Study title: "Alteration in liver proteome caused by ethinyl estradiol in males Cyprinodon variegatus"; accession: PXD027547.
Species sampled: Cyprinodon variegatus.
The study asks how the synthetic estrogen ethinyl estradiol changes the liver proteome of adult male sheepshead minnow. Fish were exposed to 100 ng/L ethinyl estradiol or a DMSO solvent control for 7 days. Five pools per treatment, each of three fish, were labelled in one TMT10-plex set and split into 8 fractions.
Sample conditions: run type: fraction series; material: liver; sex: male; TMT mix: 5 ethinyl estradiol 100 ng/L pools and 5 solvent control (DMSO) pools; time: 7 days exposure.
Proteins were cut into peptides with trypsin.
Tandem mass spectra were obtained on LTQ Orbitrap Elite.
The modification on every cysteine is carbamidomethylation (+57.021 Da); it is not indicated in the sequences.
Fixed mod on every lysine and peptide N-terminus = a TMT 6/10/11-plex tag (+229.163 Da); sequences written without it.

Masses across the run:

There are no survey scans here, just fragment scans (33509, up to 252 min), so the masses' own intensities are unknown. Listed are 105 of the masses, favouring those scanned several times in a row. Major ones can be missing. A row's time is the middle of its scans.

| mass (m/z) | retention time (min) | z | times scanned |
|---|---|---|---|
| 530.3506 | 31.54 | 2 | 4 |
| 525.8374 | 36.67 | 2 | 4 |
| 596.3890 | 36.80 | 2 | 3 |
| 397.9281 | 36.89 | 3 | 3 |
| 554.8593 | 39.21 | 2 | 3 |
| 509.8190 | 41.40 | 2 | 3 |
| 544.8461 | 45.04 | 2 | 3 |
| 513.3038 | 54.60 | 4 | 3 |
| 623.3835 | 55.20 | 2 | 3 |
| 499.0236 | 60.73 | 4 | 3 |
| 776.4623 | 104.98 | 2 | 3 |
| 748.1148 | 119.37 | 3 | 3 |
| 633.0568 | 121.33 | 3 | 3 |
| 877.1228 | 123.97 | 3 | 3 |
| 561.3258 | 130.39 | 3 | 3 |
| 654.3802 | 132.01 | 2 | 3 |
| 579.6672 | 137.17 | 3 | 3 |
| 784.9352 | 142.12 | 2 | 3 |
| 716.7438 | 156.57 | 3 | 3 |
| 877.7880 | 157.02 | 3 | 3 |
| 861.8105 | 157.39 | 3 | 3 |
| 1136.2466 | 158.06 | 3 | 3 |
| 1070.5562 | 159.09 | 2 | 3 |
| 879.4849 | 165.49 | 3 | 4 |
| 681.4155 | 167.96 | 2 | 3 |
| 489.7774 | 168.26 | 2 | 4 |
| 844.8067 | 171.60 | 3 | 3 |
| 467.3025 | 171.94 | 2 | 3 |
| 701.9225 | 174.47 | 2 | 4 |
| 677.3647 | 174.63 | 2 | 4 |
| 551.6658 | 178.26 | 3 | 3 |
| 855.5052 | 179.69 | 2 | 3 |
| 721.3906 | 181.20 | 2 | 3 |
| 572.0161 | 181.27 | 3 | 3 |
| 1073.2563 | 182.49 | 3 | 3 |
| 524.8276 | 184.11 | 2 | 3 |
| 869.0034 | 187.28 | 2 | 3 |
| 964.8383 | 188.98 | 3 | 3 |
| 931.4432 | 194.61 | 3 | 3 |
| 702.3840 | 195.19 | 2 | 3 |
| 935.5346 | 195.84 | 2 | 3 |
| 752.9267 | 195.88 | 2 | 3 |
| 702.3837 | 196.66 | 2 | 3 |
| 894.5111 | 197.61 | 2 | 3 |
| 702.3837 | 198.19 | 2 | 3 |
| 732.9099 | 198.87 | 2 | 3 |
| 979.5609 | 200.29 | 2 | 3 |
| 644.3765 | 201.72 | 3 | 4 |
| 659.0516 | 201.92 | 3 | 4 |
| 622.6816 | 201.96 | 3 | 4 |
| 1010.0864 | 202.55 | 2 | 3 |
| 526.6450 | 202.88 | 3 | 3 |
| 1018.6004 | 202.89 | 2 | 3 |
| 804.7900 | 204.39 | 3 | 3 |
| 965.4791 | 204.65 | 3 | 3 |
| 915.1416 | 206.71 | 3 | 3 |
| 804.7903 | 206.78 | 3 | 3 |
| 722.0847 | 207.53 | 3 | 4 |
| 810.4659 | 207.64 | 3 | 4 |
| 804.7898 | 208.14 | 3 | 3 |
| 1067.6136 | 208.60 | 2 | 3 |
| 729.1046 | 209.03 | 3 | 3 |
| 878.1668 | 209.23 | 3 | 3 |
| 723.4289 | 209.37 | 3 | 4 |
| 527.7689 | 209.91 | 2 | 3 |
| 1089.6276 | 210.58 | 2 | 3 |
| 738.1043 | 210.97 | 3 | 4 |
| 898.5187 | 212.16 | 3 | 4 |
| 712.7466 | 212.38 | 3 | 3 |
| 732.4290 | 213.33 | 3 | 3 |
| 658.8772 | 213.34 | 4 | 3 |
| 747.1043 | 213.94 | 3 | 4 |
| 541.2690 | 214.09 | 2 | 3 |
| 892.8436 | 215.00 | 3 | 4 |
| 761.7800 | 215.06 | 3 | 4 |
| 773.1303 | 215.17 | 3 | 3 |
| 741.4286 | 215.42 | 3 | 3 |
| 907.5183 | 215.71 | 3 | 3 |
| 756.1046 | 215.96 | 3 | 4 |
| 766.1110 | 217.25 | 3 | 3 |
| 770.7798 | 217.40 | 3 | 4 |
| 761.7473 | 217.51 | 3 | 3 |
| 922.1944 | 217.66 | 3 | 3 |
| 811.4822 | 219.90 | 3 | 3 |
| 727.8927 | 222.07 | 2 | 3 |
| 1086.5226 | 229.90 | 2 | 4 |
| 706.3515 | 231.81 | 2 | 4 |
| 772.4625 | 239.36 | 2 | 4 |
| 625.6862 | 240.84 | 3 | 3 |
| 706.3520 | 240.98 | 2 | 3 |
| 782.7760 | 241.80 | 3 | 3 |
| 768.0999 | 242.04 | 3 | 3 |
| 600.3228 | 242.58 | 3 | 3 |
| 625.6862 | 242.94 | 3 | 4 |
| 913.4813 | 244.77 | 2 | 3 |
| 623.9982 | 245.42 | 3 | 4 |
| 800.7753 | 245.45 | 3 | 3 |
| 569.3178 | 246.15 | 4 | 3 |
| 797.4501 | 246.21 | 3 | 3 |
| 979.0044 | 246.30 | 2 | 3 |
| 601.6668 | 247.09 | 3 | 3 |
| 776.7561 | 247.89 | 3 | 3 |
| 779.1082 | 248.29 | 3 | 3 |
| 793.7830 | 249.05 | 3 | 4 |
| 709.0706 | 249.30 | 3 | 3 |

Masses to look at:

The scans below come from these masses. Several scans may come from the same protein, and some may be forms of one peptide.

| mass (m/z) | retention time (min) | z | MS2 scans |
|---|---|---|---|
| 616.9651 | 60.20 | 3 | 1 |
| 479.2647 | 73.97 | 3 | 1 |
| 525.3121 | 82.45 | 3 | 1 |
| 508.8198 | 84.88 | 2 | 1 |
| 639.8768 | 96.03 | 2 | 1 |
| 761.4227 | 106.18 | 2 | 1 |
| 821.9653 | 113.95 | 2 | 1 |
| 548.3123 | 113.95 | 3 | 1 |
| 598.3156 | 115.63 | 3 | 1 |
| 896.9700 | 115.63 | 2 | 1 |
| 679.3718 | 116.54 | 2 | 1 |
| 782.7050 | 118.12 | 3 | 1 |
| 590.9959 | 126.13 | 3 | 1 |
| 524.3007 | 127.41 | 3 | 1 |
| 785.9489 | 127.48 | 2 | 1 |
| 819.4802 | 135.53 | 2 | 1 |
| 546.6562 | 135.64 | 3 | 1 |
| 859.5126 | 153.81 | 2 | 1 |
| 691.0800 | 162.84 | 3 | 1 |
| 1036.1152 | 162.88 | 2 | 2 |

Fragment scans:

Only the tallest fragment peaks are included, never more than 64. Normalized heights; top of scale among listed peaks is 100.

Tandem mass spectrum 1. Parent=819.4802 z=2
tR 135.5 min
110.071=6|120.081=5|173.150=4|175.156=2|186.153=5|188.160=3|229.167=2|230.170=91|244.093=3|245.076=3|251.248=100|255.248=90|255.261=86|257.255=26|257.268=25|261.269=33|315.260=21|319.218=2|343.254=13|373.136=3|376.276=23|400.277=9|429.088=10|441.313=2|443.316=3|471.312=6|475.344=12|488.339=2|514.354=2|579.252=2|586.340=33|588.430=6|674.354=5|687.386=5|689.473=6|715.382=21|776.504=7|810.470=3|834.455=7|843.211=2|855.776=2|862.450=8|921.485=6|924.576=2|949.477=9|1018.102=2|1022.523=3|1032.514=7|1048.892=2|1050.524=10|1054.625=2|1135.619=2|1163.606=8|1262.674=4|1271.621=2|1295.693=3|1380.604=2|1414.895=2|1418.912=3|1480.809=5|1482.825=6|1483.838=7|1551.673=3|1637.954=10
Putative peptide: IGADEFSTLVK (high, 99%)
From: Parvalbumin (A0A3Q2E620)
Explained peaks:
  120.081 immonium F
  230.170 tag ion
  244.093 GAD internal
  315.260 a1
  343.254 b1
  373.136 GADE internal
  376.276 y1
  400.277 b2
  443.316 a3
  471.312 b3
  475.344 y2
  586.340 b4
  588.430 y3
  687.386 a5
  689.473 y4
  715.382 b5
  776.504 y5
  810.470 p-H2O++
  834.455 a6
  862.450 b6
  921.485 a7
  949.477 b7
  1032.514 b8-H2O
  1050.524 b8
  1135.619 a9
  1163.606 b9
  1262.674 b10
  1295.693 y10
  1637.954 p

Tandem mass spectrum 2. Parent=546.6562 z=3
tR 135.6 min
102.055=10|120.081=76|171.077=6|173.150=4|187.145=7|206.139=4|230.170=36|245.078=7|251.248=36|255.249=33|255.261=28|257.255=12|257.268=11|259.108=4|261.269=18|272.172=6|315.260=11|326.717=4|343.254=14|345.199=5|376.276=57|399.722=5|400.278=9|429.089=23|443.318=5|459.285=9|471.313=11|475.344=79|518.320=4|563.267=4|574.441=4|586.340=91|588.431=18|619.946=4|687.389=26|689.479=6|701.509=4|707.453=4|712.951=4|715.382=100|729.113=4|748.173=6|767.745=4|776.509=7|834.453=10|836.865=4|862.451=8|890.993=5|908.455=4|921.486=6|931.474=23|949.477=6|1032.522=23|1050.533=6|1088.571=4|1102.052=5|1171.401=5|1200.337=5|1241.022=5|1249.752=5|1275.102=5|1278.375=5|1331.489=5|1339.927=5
The same neutral mass as scan 1, in a different charge state and at about the same time. Shared peaks include that scan's b6, b7, b8, y1, y2, y3, y4 and y5.
Putative peptide: IGADEFSTLVK (high, 99%)
From: Parvalbumin (A0A3Q2E620)
Explained peaks:
  102.055 immonium E
  120.081 immonium F
  230.170 tag ion
  245.078 DE internal
  315.260 a1
  343.254 b1
  376.276 y1
  400.278 b2
  443.318 a3
  471.313 b3
  475.344 y2
  586.340 b4
  588.431 y3
  687.389 a5
  689.479 y4
  715.382 b5
  776.509 y5
  834.453 a6
  862.451 b6
  921.486 a7
  931.474 b7-H2O
  949.477 b7
  1032.522 b8-H2O
  1050.533 b8

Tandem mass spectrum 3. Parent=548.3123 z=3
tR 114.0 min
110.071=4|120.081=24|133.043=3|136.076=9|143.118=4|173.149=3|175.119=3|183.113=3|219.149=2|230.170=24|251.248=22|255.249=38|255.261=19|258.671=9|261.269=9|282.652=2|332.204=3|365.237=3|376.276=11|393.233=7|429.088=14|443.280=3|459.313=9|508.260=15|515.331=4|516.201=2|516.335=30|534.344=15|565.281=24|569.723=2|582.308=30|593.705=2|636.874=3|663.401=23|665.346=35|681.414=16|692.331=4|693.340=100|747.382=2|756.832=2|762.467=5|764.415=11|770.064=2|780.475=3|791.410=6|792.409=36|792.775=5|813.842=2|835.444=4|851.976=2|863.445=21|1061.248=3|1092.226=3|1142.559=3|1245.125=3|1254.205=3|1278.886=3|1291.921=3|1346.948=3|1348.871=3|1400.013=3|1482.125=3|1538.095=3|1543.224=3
Putative peptide: YDGQVAVFGTK (high, 99%)
From: E1 ubiquitin-activating enzyme (A0A3Q2E156)
Explained peaks:
  120.081 immonium F
  136.076 immonium Y
  230.170 tag ion
  258.671 y3-H2O++
  332.204 y4-H2O++
  365.237 a1
  376.276 y1
  393.233 b1
  459.313 y2-H2O
  508.260 b2
  516.335 y3-H2O
  534.344 y3
  565.281 b3
  663.401 y4-H2O
  665.346 a4
  681.414 y4
  693.340 b4
  762.467 y5-H2O
  764.415 a5
  780.475 y5
  792.409 b5
  863.445 b6

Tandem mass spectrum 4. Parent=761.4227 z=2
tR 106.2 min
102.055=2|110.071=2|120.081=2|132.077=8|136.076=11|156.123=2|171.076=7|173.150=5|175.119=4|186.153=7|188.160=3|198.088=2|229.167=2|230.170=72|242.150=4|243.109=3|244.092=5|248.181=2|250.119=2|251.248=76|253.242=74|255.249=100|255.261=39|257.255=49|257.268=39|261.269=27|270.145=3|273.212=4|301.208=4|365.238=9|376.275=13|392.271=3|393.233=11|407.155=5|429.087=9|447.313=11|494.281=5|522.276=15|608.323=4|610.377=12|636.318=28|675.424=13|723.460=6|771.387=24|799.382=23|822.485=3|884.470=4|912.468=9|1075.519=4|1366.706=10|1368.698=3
Putative peptide: YENYIYAK (high, 99%)
From: NADH dehydrogenase [ubiquinone] 1 subunit C2 (A0A3Q2ECA6)
Explained peaks:
  102.055 immonium E
  136.076 immonium Y
  230.170 tag ion
  365.238 a1
  376.275 y1
  393.233 b1
  407.155 ENY internal
  447.313 y2
  494.281 a2
  522.276 b2
  608.323 a3
  610.377 y3
  636.318 b3
  723.460 y4
  771.387 a4
  799.382 b4
  884.470 a5
  912.468 b5
  1075.519 b6

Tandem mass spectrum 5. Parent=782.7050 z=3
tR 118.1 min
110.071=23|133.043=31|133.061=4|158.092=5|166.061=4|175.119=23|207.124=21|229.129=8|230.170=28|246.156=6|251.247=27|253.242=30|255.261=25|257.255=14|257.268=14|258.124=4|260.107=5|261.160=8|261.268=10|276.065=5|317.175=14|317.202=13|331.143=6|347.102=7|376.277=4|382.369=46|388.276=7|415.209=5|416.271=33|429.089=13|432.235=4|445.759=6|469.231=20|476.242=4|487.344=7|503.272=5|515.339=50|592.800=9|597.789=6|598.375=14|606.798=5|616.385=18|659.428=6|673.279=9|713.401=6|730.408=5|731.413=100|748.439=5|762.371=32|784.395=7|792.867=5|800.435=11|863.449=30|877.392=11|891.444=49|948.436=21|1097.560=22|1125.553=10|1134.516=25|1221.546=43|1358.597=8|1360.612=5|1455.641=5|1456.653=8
Putative peptide: SVVTDCPHSWADCVAWAR (high, 99%)
From: E1 ubiquitin-activating enzyme (A0A3Q2E156)
Explained peaks:
  110.071 immonium H
  133.043 immonium C(cam)
  158.092 y1-NH3
  175.119 y1
  229.129 y2-NH3
  230.170 tag ion
  246.156 y2
  258.124 WA internal
  260.107 CV internal
  276.065 DC internal
  317.202 b1
  331.143 CVA internal
  347.102 ADC internal
  388.276 a2
  415.209 y3-NH3
  416.271 b2
  432.235 y3
  487.344 a3
  503.272 y4
  515.339 b3
  597.789 b9-H2O++
  598.375 b4-H2O
  606.798 b9++
  616.385 b4
  713.401 b5-H2O
  731.413 b5
  762.371 y6
  792.867 b12++
  863.449 a6
  877.392 y7
  891.444 b6
  948.436 y8
  1097.560 a8
  1125.553 b8
  1134.516 y9
  1221.546 y10
  1358.597 y11

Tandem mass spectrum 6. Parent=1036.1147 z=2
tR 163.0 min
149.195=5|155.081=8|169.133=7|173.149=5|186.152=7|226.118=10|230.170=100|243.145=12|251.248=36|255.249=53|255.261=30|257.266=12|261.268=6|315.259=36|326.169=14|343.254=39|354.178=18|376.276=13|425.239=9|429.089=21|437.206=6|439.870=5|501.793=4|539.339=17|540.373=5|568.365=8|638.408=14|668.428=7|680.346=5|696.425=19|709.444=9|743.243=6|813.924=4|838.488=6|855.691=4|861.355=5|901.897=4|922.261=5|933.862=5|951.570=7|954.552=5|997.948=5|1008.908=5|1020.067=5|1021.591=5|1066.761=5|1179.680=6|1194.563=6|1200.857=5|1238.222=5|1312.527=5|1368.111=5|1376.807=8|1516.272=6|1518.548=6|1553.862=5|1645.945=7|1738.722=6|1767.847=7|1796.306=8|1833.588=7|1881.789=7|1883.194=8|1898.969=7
Putative peptide: LPGAQPVEVLEAVYK (high, 99%)
From: E1 ubiquitin-activating enzyme (A0A3Q2E156)
Explained peaks:
  226.118 PGA internal
  230.170 tag ion
  315.259 a1
  326.169 PVE internal
  343.254 b1
  354.178 PGAQ internal
  376.276 y1
  425.239 PVEV internal
  539.339 y2
  540.373 a4
  568.365 b4
  638.408 y3
  668.428 a5
  696.425 b5
  709.444 y4
  838.488 y5
  951.570 y6
  1021.591 b8
  1179.680 y8

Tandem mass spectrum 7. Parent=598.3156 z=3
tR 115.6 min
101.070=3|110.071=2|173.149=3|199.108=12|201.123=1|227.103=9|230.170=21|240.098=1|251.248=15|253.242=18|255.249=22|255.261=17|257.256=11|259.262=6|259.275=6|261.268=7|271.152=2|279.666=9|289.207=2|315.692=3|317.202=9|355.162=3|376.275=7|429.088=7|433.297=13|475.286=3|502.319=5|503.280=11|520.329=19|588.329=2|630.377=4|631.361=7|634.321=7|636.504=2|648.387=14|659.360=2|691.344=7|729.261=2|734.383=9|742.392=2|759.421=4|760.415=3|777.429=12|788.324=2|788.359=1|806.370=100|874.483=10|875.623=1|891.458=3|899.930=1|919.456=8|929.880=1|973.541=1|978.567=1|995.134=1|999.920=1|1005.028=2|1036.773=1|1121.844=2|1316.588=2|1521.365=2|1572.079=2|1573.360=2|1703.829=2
Putative peptide: SWMGDIPEQSGK (high, 99%)
From: Ependymin-like (A0A3Q2CNJ9)
Explained peaks:
  101.070 immonium Q
  199.108 PE-CO internal
  227.103 PE internal
  230.170 tag ion
  289.207 a1
  315.692 y4-H2O++
  317.202 b1
  355.162 PEQ internal
  376.275 y1
  433.297 y2
  475.286 a2
  502.319 y3-H2O
  503.280 b2
  520.329 y3
  630.377 y4-H2O
  631.361 y4-NH3
  634.321 b3
  648.387 y4
  691.344 b4
  759.421 y5-H2O
  777.429 y5
  788.359 b5-H2O
  806.370 b5
  874.483 y6
  891.458 a6
  919.456 b6

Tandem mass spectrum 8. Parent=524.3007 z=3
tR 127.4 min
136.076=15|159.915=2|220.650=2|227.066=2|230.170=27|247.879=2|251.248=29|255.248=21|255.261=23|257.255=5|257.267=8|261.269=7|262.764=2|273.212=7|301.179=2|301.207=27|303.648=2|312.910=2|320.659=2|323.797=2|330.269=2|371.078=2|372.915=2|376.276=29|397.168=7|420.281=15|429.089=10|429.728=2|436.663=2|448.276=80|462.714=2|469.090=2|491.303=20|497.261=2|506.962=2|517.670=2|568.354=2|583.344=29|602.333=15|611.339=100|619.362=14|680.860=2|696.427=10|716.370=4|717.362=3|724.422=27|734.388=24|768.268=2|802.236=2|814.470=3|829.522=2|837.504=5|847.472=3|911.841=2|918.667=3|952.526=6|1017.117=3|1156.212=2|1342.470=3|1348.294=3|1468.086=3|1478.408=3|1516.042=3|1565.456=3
Putative peptide: AFYIIDQDK (high, 99%)
From: Parvalbumin (A0A3Q2E620)
Explained peaks:
  136.076 immonium Y
  230.170 tag ion
  273.212 a1
  301.179 y3-H2O++
  301.207 b1
  376.276 y1
  420.281 a2
  448.276 b2
  491.303 y2
  583.344 a3
  602.333 y3-NH3
  611.339 b3
  619.362 y3
  696.427 a4
  717.362 y4-NH3
  724.422 b4
  734.388 y4
  837.504 b5
  847.472 y5
  952.526 b6

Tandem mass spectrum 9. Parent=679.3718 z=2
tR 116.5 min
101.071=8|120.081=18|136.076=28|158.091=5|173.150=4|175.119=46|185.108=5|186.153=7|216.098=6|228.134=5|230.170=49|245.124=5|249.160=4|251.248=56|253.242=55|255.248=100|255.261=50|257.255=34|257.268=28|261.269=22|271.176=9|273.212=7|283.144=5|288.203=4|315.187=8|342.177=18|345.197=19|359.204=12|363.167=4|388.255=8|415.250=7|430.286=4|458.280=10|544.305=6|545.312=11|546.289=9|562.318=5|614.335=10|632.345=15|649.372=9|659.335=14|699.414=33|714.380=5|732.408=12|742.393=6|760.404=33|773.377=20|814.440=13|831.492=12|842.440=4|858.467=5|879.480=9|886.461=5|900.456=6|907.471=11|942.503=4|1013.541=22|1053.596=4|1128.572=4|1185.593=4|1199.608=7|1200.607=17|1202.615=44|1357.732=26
Putative peptide: DLSSQFYLR (high, 99%)
From: E1 ubiquitin-activating enzyme (A0A3Q2E156)
Explained peaks:
  101.071 immonium Q
  120.081 immonium F
  136.076 immonium Y
  158.091 y1-NH3
  175.119 y1
  230.170 tag ion
  271.176 y2-NH3
  288.203 y2
  345.197 b1
  363.167 SQF internal
  430.286 a2
  458.280 b2
  545.312 b3
  614.335 b4-H2O
  632.345 b4
  732.408 a5
  742.393 b5-H2O
  760.404 b5
  879.480 a6
  900.456 y7
  907.471 b6
  1013.541 y8
  1357.732 p

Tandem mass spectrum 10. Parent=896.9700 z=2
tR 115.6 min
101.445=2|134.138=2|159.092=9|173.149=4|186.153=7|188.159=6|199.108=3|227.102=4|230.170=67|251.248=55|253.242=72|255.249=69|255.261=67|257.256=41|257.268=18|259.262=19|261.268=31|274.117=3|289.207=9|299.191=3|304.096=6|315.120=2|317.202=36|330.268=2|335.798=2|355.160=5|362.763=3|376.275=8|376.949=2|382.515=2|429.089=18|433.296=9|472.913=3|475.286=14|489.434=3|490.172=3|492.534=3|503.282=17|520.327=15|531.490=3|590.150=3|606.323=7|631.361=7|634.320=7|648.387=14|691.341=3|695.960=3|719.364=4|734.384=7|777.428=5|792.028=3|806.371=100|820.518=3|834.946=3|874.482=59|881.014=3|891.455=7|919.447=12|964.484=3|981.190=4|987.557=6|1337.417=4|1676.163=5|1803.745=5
The same neutral mass as scan 7, in a different charge state and at about the same time. Recurring here: that scan's b5, b6, y1, y2, y3, y4, y5 and y6.
Putative peptide: SWMGDIPEQSGK (high, 99%)
From: Ependymin-like (A0A3Q2CNJ9)
Explained peaks:
  159.092 immonium W
  230.170 tag ion
  289.207 a1
  304.096 MGD internal
  317.202 b1
  355.160 PEQ internal
  376.275 y1
  433.296 y2
  475.286 a2
  490.172 WMGD internal
  503.282 b2
  520.327 y3
  606.323 a3
  631.361 y4-NH3
  634.320 b3
  648.387 y4
  691.341 b4
  777.428 y5
  806.371 b5
  874.482 y6
  891.455 a6
  919.447 b6
  987.557 y7

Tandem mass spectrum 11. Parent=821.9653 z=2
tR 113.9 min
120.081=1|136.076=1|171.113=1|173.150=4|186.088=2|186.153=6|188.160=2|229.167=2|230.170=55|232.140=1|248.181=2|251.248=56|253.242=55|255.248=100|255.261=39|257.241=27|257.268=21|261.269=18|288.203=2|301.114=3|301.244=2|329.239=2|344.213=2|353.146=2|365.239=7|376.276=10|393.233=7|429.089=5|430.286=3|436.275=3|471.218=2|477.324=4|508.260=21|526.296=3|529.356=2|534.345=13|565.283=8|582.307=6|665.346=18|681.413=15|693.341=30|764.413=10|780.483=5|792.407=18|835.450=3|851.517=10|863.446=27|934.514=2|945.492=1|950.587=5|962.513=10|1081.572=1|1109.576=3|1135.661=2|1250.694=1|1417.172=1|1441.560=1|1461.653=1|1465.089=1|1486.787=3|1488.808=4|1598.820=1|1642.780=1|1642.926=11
Same neutral mass as scan 3, in a different charge state and at about the same time. The peaks in common include scan 3's b3, b4, b5, b6, y1, y3, y4 and y5.
Putative peptide: YDGQVAVFGTK (high, 99%)
From: E1 ubiquitin-activating enzyme (A0A3Q2E156)
Explained peaks:
  120.081 immonium F
  136.076 immonium Y
  230.170 tag ion
  301.114 DGQ internal
  365.239 a1
  376.276 y1
  393.233 b1
  477.324 y2
  508.260 b2
  534.345 y3
  565.283 b3
  665.346 a4
  681.413 y4
  693.341 b4
  764.413 a5
  780.483 y5
  792.407 b5
  835.450 a6
  851.517 y6
  863.446 b6
  934.514 a7
  945.492 b7-NH3
  950.587 y7
  962.513 b7
  1109.576 b8
  1135.661 y9
  1250.694 y10
  1642.926 p

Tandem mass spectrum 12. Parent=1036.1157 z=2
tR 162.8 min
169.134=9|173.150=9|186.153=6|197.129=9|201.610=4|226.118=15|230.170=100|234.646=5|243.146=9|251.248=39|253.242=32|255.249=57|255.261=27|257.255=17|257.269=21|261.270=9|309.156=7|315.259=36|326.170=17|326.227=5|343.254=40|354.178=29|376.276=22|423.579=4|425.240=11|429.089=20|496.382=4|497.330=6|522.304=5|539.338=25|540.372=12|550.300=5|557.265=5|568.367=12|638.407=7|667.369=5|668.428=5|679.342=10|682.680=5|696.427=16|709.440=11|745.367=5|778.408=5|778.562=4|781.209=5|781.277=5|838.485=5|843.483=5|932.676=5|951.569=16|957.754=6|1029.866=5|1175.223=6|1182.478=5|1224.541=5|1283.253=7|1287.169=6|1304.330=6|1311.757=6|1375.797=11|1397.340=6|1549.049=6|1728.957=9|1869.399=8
Same precursor as scan 6 and at about the same time. The peaks in common include scan 6's b4, b5, y1, y2, y3, y4, y5 and y6.
Putative peptide: LPGAQPVEVLEAVYK (high, 99%)
From: E1 ubiquitin-activating enzyme (A0A3Q2E156)
Explained peaks:
  226.118 PGA internal
  230.170 tag ion
  315.259 a1
  326.170 PVE internal
  343.254 b1
  354.178 PGAQ internal
  376.276 y1
  425.240 PVEV internal
  497.330 b3
  522.304 y2-NH3
  539.338 y2
  540.372 a4
  550.300 PGAQPV internal
  568.367 b4
  638.407 y3
  667.369 PVEVLE internal
  668.428 a5
  696.427 b5
  709.440 y4
  838.485 y5
  951.569 y6
  1375.797 y10
  1728.957 y14

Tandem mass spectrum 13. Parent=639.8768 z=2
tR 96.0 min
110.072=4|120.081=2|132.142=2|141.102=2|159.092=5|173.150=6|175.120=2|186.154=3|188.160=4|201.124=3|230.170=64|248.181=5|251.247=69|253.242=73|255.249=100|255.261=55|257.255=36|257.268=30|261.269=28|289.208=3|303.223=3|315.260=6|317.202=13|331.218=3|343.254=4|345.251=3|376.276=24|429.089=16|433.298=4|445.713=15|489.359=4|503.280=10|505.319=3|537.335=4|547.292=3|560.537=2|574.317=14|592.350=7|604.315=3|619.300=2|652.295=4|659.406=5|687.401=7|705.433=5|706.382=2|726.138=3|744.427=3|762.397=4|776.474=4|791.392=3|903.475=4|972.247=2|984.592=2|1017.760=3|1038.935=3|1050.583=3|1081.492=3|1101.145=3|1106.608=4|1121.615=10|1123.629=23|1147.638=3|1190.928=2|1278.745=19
Putative peptide: SWAISEK (fairly high, 90%)
From: Acid ceramidase (A0A3Q2FQP6)
Explained peaks:
  159.092 immonium W
  230.170 tag ion
  289.208 a1
  317.202 b1
  376.276 y1
  503.280 b2
  505.319 y2
  574.317 b3
  592.350 y3
  659.406 a4
  687.401 b4
  705.433 y4
  776.474 y5
  903.475 b6
  1278.745 p

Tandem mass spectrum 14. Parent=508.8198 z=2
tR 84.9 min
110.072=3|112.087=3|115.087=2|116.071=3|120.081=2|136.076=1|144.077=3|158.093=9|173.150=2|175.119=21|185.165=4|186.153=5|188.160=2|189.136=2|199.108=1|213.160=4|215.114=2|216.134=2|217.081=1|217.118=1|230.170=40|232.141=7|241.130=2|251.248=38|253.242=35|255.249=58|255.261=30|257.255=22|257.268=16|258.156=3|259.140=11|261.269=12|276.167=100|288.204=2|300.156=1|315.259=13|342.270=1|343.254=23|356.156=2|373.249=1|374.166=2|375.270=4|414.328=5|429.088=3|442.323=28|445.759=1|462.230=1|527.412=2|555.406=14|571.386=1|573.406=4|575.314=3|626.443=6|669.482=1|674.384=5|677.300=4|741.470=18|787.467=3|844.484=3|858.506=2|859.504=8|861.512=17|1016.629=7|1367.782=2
Putative peptide: LVIADTR (high, 99%)
From: E1 ubiquitin-activating enzyme (A0A3Q2E156)
Explained peaks:
  112.087 immonium R-NH3
  158.093 y1-NH3
  175.119 y1
  185.165 VI-CO internal
  213.160 VI internal
  217.081 DT internal
  230.170 tag ion
  258.156 y2-H2O
  259.140 y2-NH3
  276.167 y2
  300.156 IAD internal
  315.259 a1
  343.254 b1
  374.166 y3-NH3
  414.328 a2
  442.323 b2
  462.230 y4
  527.412 a3
  555.406 b3
  575.314 y5
  626.443 b4
  674.384 y6
  741.470 b5
  1016.629 p

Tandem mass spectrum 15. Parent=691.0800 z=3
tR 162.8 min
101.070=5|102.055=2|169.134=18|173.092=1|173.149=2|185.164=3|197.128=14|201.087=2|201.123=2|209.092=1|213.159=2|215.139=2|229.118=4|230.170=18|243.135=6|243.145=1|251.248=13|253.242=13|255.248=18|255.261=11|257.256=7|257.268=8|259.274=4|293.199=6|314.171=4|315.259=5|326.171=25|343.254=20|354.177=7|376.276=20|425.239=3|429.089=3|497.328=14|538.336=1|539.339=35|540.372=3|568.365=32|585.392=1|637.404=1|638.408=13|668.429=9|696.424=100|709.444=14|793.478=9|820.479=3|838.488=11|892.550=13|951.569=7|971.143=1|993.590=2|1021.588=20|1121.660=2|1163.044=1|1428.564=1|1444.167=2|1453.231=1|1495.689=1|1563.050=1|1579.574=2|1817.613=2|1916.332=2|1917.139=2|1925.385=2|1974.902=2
Same neutral mass as scan 12, at another charge and at about the same time. The peaks in common include scan 12's b4, b5, y1, y2, y3, y4, y5 and y6.
Putative peptide: LPGAQPVEVLEAVYK (high, 99%)
From: E1 ubiquitin-activating enzyme (A0A3Q2E156)
Explained peaks:
  101.070 immonium Q
  102.055 immonium E
  169.134 PV-CO internal
  173.092 EA-CO internal
  185.164 VL-CO internal
  197.128 PV internal
  201.087 EA internal
  201.123 VE-CO internal
  213.159 VL internal
  215.139 LE-CO internal
  229.118 VE internal
  230.170 tag ion
  243.135 LE internal
  314.171 LEA internal
  315.259 a1
  326.171 PVE internal
  343.254 b1
  354.177 PGAQ internal
  376.276 y1
  425.239 PVEV internal
  497.328 b3
  539.339 y2
  540.372 a4
  568.365 b4
  638.408 y3
  668.429 a5
  696.424 b5
  709.444 y4
  793.478 b6
  820.479 y5-H2O
  838.488 y5
  892.550 b7
  951.569 y6
  993.590 a8
  1021.588 b8

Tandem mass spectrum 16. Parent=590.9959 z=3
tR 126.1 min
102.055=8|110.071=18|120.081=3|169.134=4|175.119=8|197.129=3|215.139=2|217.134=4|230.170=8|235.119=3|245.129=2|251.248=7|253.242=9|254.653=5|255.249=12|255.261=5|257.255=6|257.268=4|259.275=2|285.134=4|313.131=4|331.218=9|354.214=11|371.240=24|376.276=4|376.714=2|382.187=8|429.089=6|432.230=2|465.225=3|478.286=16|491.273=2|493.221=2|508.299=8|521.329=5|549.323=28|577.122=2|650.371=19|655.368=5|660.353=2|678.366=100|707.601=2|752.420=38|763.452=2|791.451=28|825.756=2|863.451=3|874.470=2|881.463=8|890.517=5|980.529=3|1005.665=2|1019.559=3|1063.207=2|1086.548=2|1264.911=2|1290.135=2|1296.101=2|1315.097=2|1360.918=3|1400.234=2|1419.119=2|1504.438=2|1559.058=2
Putative peptide: TFAEIVEPFHPVR (high, 99%)
From: NADH dehydrogenase [ubiquinone] 1 subunit C2 (A0A3Q2ECA6)
Explained peaks:
  102.055 immonium E
  110.071 immonium H
  120.081 immonium F
  169.134 PV-CO internal
  175.119 y1
  197.129 PV internal
  217.134 PF-CO internal
  230.170 tag ion
  235.119 HP internal
  245.129 PF internal
  254.653 y4++
  285.134 FH internal
  331.218 b1
  354.214 y3-NH3
  371.240 y3
  376.714 y6++
  382.187 PFH internal
  432.230 y7-H2O++
  478.286 b2
  491.273 y4-NH3
  508.299 y4
  521.329 a3
  549.323 b3
  650.371 a4
  655.368 y5
  660.353 b4-H2O
  678.366 b4
  752.420 y6
  763.452 a5
  791.451 b5
  863.451 y7-H2O
  881.463 y7
  890.517 b6
  980.529 y8
  1019.559 b7

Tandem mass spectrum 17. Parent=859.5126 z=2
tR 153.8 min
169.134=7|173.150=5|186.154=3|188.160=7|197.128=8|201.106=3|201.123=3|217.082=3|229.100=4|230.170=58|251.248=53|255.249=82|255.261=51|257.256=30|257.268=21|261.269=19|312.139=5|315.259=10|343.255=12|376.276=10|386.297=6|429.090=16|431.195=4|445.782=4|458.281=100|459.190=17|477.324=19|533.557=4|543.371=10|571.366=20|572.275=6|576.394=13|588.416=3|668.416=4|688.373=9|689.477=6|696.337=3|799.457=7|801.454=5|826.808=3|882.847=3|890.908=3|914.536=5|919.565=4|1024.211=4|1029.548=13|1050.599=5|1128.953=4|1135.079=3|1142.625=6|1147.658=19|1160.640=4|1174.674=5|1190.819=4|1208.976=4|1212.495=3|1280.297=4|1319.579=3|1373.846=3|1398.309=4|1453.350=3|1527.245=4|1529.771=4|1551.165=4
Putative peptide: LDLPMTEIVTK (high, 99%)
From: E1 ubiquitin-activating enzyme (A0A3Q2E156)
Explained peaks:
  230.170 tag ion
  315.259 a1
  343.255 b1
  376.276 y1
  458.281 b2
  459.190 PMTE internal
  477.324 y2
  543.371 a3
  571.366 b3
  572.275 PMTEI internal
  576.394 y3
  668.416 b4
  689.477 y4
  799.457 b5
  919.565 y6
  1029.548 b7
  1050.599 y7
  1142.625 b8
  1147.658 y8

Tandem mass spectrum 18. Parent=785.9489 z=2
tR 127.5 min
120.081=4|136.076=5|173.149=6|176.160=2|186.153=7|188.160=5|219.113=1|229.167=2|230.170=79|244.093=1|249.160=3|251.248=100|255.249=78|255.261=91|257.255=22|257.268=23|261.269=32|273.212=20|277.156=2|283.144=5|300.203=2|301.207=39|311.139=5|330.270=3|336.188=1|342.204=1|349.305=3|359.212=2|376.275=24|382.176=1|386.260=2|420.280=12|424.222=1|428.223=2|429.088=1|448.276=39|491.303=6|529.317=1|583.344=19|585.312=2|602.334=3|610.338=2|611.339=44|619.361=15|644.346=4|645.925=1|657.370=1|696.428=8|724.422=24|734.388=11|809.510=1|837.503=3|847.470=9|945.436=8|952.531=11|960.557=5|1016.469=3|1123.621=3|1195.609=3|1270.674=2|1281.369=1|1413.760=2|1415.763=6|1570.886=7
Same neutral mass as scan 8, in a different charge state and at about the same time. The peaks in common include that scan's b4, b5, b6, y1, y2, y3, y4 and y5.
Putative peptide: AFYIIDQDK (high, 99%)
From: Parvalbumin (A0A3Q2E620)
Explained peaks:
  120.081 immonium F
  136.076 immonium Y
  230.170 tag ion
  273.212 a1
  301.207 b1
  342.204 IID internal
  376.275 y1
  420.280 a2
  424.222 FYI internal
  448.276 b2
  491.303 y2
  583.344 a3
  602.334 y3-NH3
  611.339 b3
  619.361 y3
  696.428 a4
  724.422 b4
  734.388 y4
  809.510 a5
  837.503 b5
  847.470 y5
  952.531 b6
  960.557 y6
  1123.621 y7
  1195.609 b8
  1570.886 p

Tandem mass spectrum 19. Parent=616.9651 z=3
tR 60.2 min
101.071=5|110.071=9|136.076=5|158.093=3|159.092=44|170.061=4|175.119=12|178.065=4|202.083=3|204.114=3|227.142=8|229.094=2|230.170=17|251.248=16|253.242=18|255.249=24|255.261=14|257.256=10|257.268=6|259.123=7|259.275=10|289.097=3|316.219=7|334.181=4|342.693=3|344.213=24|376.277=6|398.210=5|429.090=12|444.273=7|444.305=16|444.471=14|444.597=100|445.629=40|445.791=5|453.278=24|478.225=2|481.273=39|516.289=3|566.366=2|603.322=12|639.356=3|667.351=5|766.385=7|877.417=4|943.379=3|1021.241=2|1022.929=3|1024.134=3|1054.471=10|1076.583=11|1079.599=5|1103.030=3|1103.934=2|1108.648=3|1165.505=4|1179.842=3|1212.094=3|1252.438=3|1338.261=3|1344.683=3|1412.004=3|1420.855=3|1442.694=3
Putative peptide: NHWQCQYSNNIR (high, 99%)
From: E1 ubiquitin-activating enzyme (A0A3Q2E156)
Explained peaks:
  101.071 immonium Q
  110.071 immonium H
  136.076 immonium Y
  158.093 y1-NH3
  159.092 immonium W
  175.119 y1
  230.170 tag ion
  316.219 a1
  334.181 b3++
  344.213 b1
  398.210 b4++
  453.278 a2
  478.225 b5++
  481.273 b2
  516.289 y4
  603.322 y5
  639.356 a3
  667.351 b3
  766.385 y6
  877.417 y7-NH3
  1054.471 y8
  1165.505 y9-NH3

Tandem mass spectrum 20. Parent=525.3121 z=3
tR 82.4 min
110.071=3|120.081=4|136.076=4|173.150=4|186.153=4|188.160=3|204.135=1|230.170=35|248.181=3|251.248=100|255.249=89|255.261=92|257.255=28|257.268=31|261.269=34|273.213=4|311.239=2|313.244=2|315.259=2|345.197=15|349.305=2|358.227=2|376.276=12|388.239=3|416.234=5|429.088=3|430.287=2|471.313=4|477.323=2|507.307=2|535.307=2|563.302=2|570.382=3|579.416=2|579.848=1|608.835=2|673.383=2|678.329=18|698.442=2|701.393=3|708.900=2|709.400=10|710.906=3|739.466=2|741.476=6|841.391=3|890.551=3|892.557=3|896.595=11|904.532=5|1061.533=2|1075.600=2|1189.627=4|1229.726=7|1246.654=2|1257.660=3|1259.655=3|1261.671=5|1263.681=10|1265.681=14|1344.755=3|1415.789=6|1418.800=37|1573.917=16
Putative peptide: DAFDYKK (fairly high, 90%)
From: Parvalbumin (A0A3Q2E620)
Explained peaks:
  120.081 immonium F
  136.076 immonium Y
  230.170 tag ion
  345.197 b1
  376.276 y1
  388.239 a2
  416.234 b2
  535.307 a3
  563.302 b3
  579.848 y5++
  678.329 b4
  841.391 b5
  896.595 y3
  1229.726 y6
  1573.917 p

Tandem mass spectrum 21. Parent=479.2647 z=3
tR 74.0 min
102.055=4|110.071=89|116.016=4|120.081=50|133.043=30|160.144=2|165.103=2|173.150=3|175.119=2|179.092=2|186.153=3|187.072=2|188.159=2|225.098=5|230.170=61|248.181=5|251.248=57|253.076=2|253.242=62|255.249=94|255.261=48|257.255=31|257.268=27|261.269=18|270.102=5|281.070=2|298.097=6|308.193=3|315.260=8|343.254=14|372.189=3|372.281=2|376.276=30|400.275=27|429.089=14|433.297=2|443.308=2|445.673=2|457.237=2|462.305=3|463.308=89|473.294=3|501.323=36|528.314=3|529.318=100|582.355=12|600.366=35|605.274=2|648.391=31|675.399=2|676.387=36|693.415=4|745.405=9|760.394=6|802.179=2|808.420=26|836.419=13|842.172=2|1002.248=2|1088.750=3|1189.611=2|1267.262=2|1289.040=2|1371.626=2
Putative peptide: LGEFCHSK (high, 99%)
From: E1 ubiquitin-activating enzyme (A0A3Q2E156)
Explained peaks:
  102.055 immonium E
  110.071 immonium H
  120.081 immonium F
  133.043 immonium C(cam)
  187.072 GE internal
  225.098 HS internal
  230.170 tag ion
  270.102 CH-CO internal
  298.097 CH internal
  315.260 a1
  343.254 b1
  372.189 y4-NH3++
  372.281 a2
  376.276 y1
  400.275 b2
  463.308 y2
  501.323 a3
  529.318 b3
  582.355 y3-H2O
  600.366 y3
  648.391 a4
  676.387 b4
  760.394 y4
  808.420 a5
  836.419 b5

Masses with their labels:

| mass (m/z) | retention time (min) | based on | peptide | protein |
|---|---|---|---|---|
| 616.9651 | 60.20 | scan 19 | NHWQCQYSNNIR | E1 ubiquitin-activating enzyme (A0A3Q2E156) |
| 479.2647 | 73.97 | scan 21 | LGEFCHSK | E1 ubiquitin-activating enzyme (A0A3Q2E156) |
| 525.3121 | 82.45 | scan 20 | DAFDYKK | Parvalbumin (A0A3Q2E620) |
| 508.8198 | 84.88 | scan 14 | LVIADTR | E1 ubiquitin-activating enzyme (A0A3Q2E156) |
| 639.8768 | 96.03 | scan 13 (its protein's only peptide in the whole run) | SWAISEK | Acid ceramidase (A0A3Q2FQP6) (rests on one peptide) |
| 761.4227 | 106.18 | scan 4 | YENYIYAK | NADH dehydrogenase [ubiquinone] 1 subunit C2 (A0A3Q2ECA6) |
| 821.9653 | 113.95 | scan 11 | YDGQVAVFGTK | E1 ubiquitin-activating enzyme (A0A3Q2E156) |
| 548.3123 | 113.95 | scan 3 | YDGQVAVFGTK | E1 ubiquitin-activating enzyme (A0A3Q2E156) |
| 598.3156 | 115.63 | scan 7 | SWMGDIPEQSGK | Ependymin-like (A0A3Q2CNJ9) |
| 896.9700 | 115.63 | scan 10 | SWMGDIPEQSGK | Ependymin-like (A0A3Q2CNJ9) |
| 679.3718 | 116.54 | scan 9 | DLSSQFYLR | E1 ubiquitin-activating enzyme (A0A3Q2E156) |
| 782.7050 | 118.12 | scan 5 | SVVTDCPHSWADCVAWAR | E1 ubiquitin-activating enzyme (A0A3Q2E156) |
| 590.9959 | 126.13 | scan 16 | TFAEIVEPFHPVR | NADH dehydrogenase [ubiquinone] 1 subunit C2 (A0A3Q2ECA6) |
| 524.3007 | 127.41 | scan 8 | AFYIIDQDK | Parvalbumin (A0A3Q2E620) |
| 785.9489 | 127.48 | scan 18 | AFYIIDQDK | Parvalbumin (A0A3Q2E620) |
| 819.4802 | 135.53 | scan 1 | IGADEFSTLVK | Parvalbumin (A0A3Q2E620) |
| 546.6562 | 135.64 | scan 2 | IGADEFSTLVK | Parvalbumin (A0A3Q2E620) |
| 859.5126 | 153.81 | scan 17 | LDLPMTEIVTK | E1 ubiquitin-activating enzyme (A0A3Q2E156) |
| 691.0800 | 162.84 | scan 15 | LPGAQPVEVLEAVYK | E1 ubiquitin-activating enzyme (A0A3Q2E156) |
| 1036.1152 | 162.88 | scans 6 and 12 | LPGAQPVEVLEAVYK | E1 ubiquitin-activating enzyme (A0A3Q2E156) |

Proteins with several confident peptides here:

- Scans 1, 2, 8, 18 and 20: 3 peptides of Parvalbumin (A0A3Q2E620). These scans cover residues 21-27, 45-53 and 96-106 of its 107 residues.
- Scans 3, 5, 6, 9, 11, 12, 14, 15, 17, 19 and 21: 8 peptides of E1 ubiquitin-activating enzyme (A0A3Q2E156). These scans cover residues 111-119, 175-182, 186-192, 452-462, 679-723 and 1010-1020 of its 1057 residues.
- Scans 4 and 16: 2 peptides of NADH dehydrogenase [ubiquinone] 1 subunit C2 (A0A3Q2ECA6). These scans cover residues 68-75 and 98-110 of its 110 residues.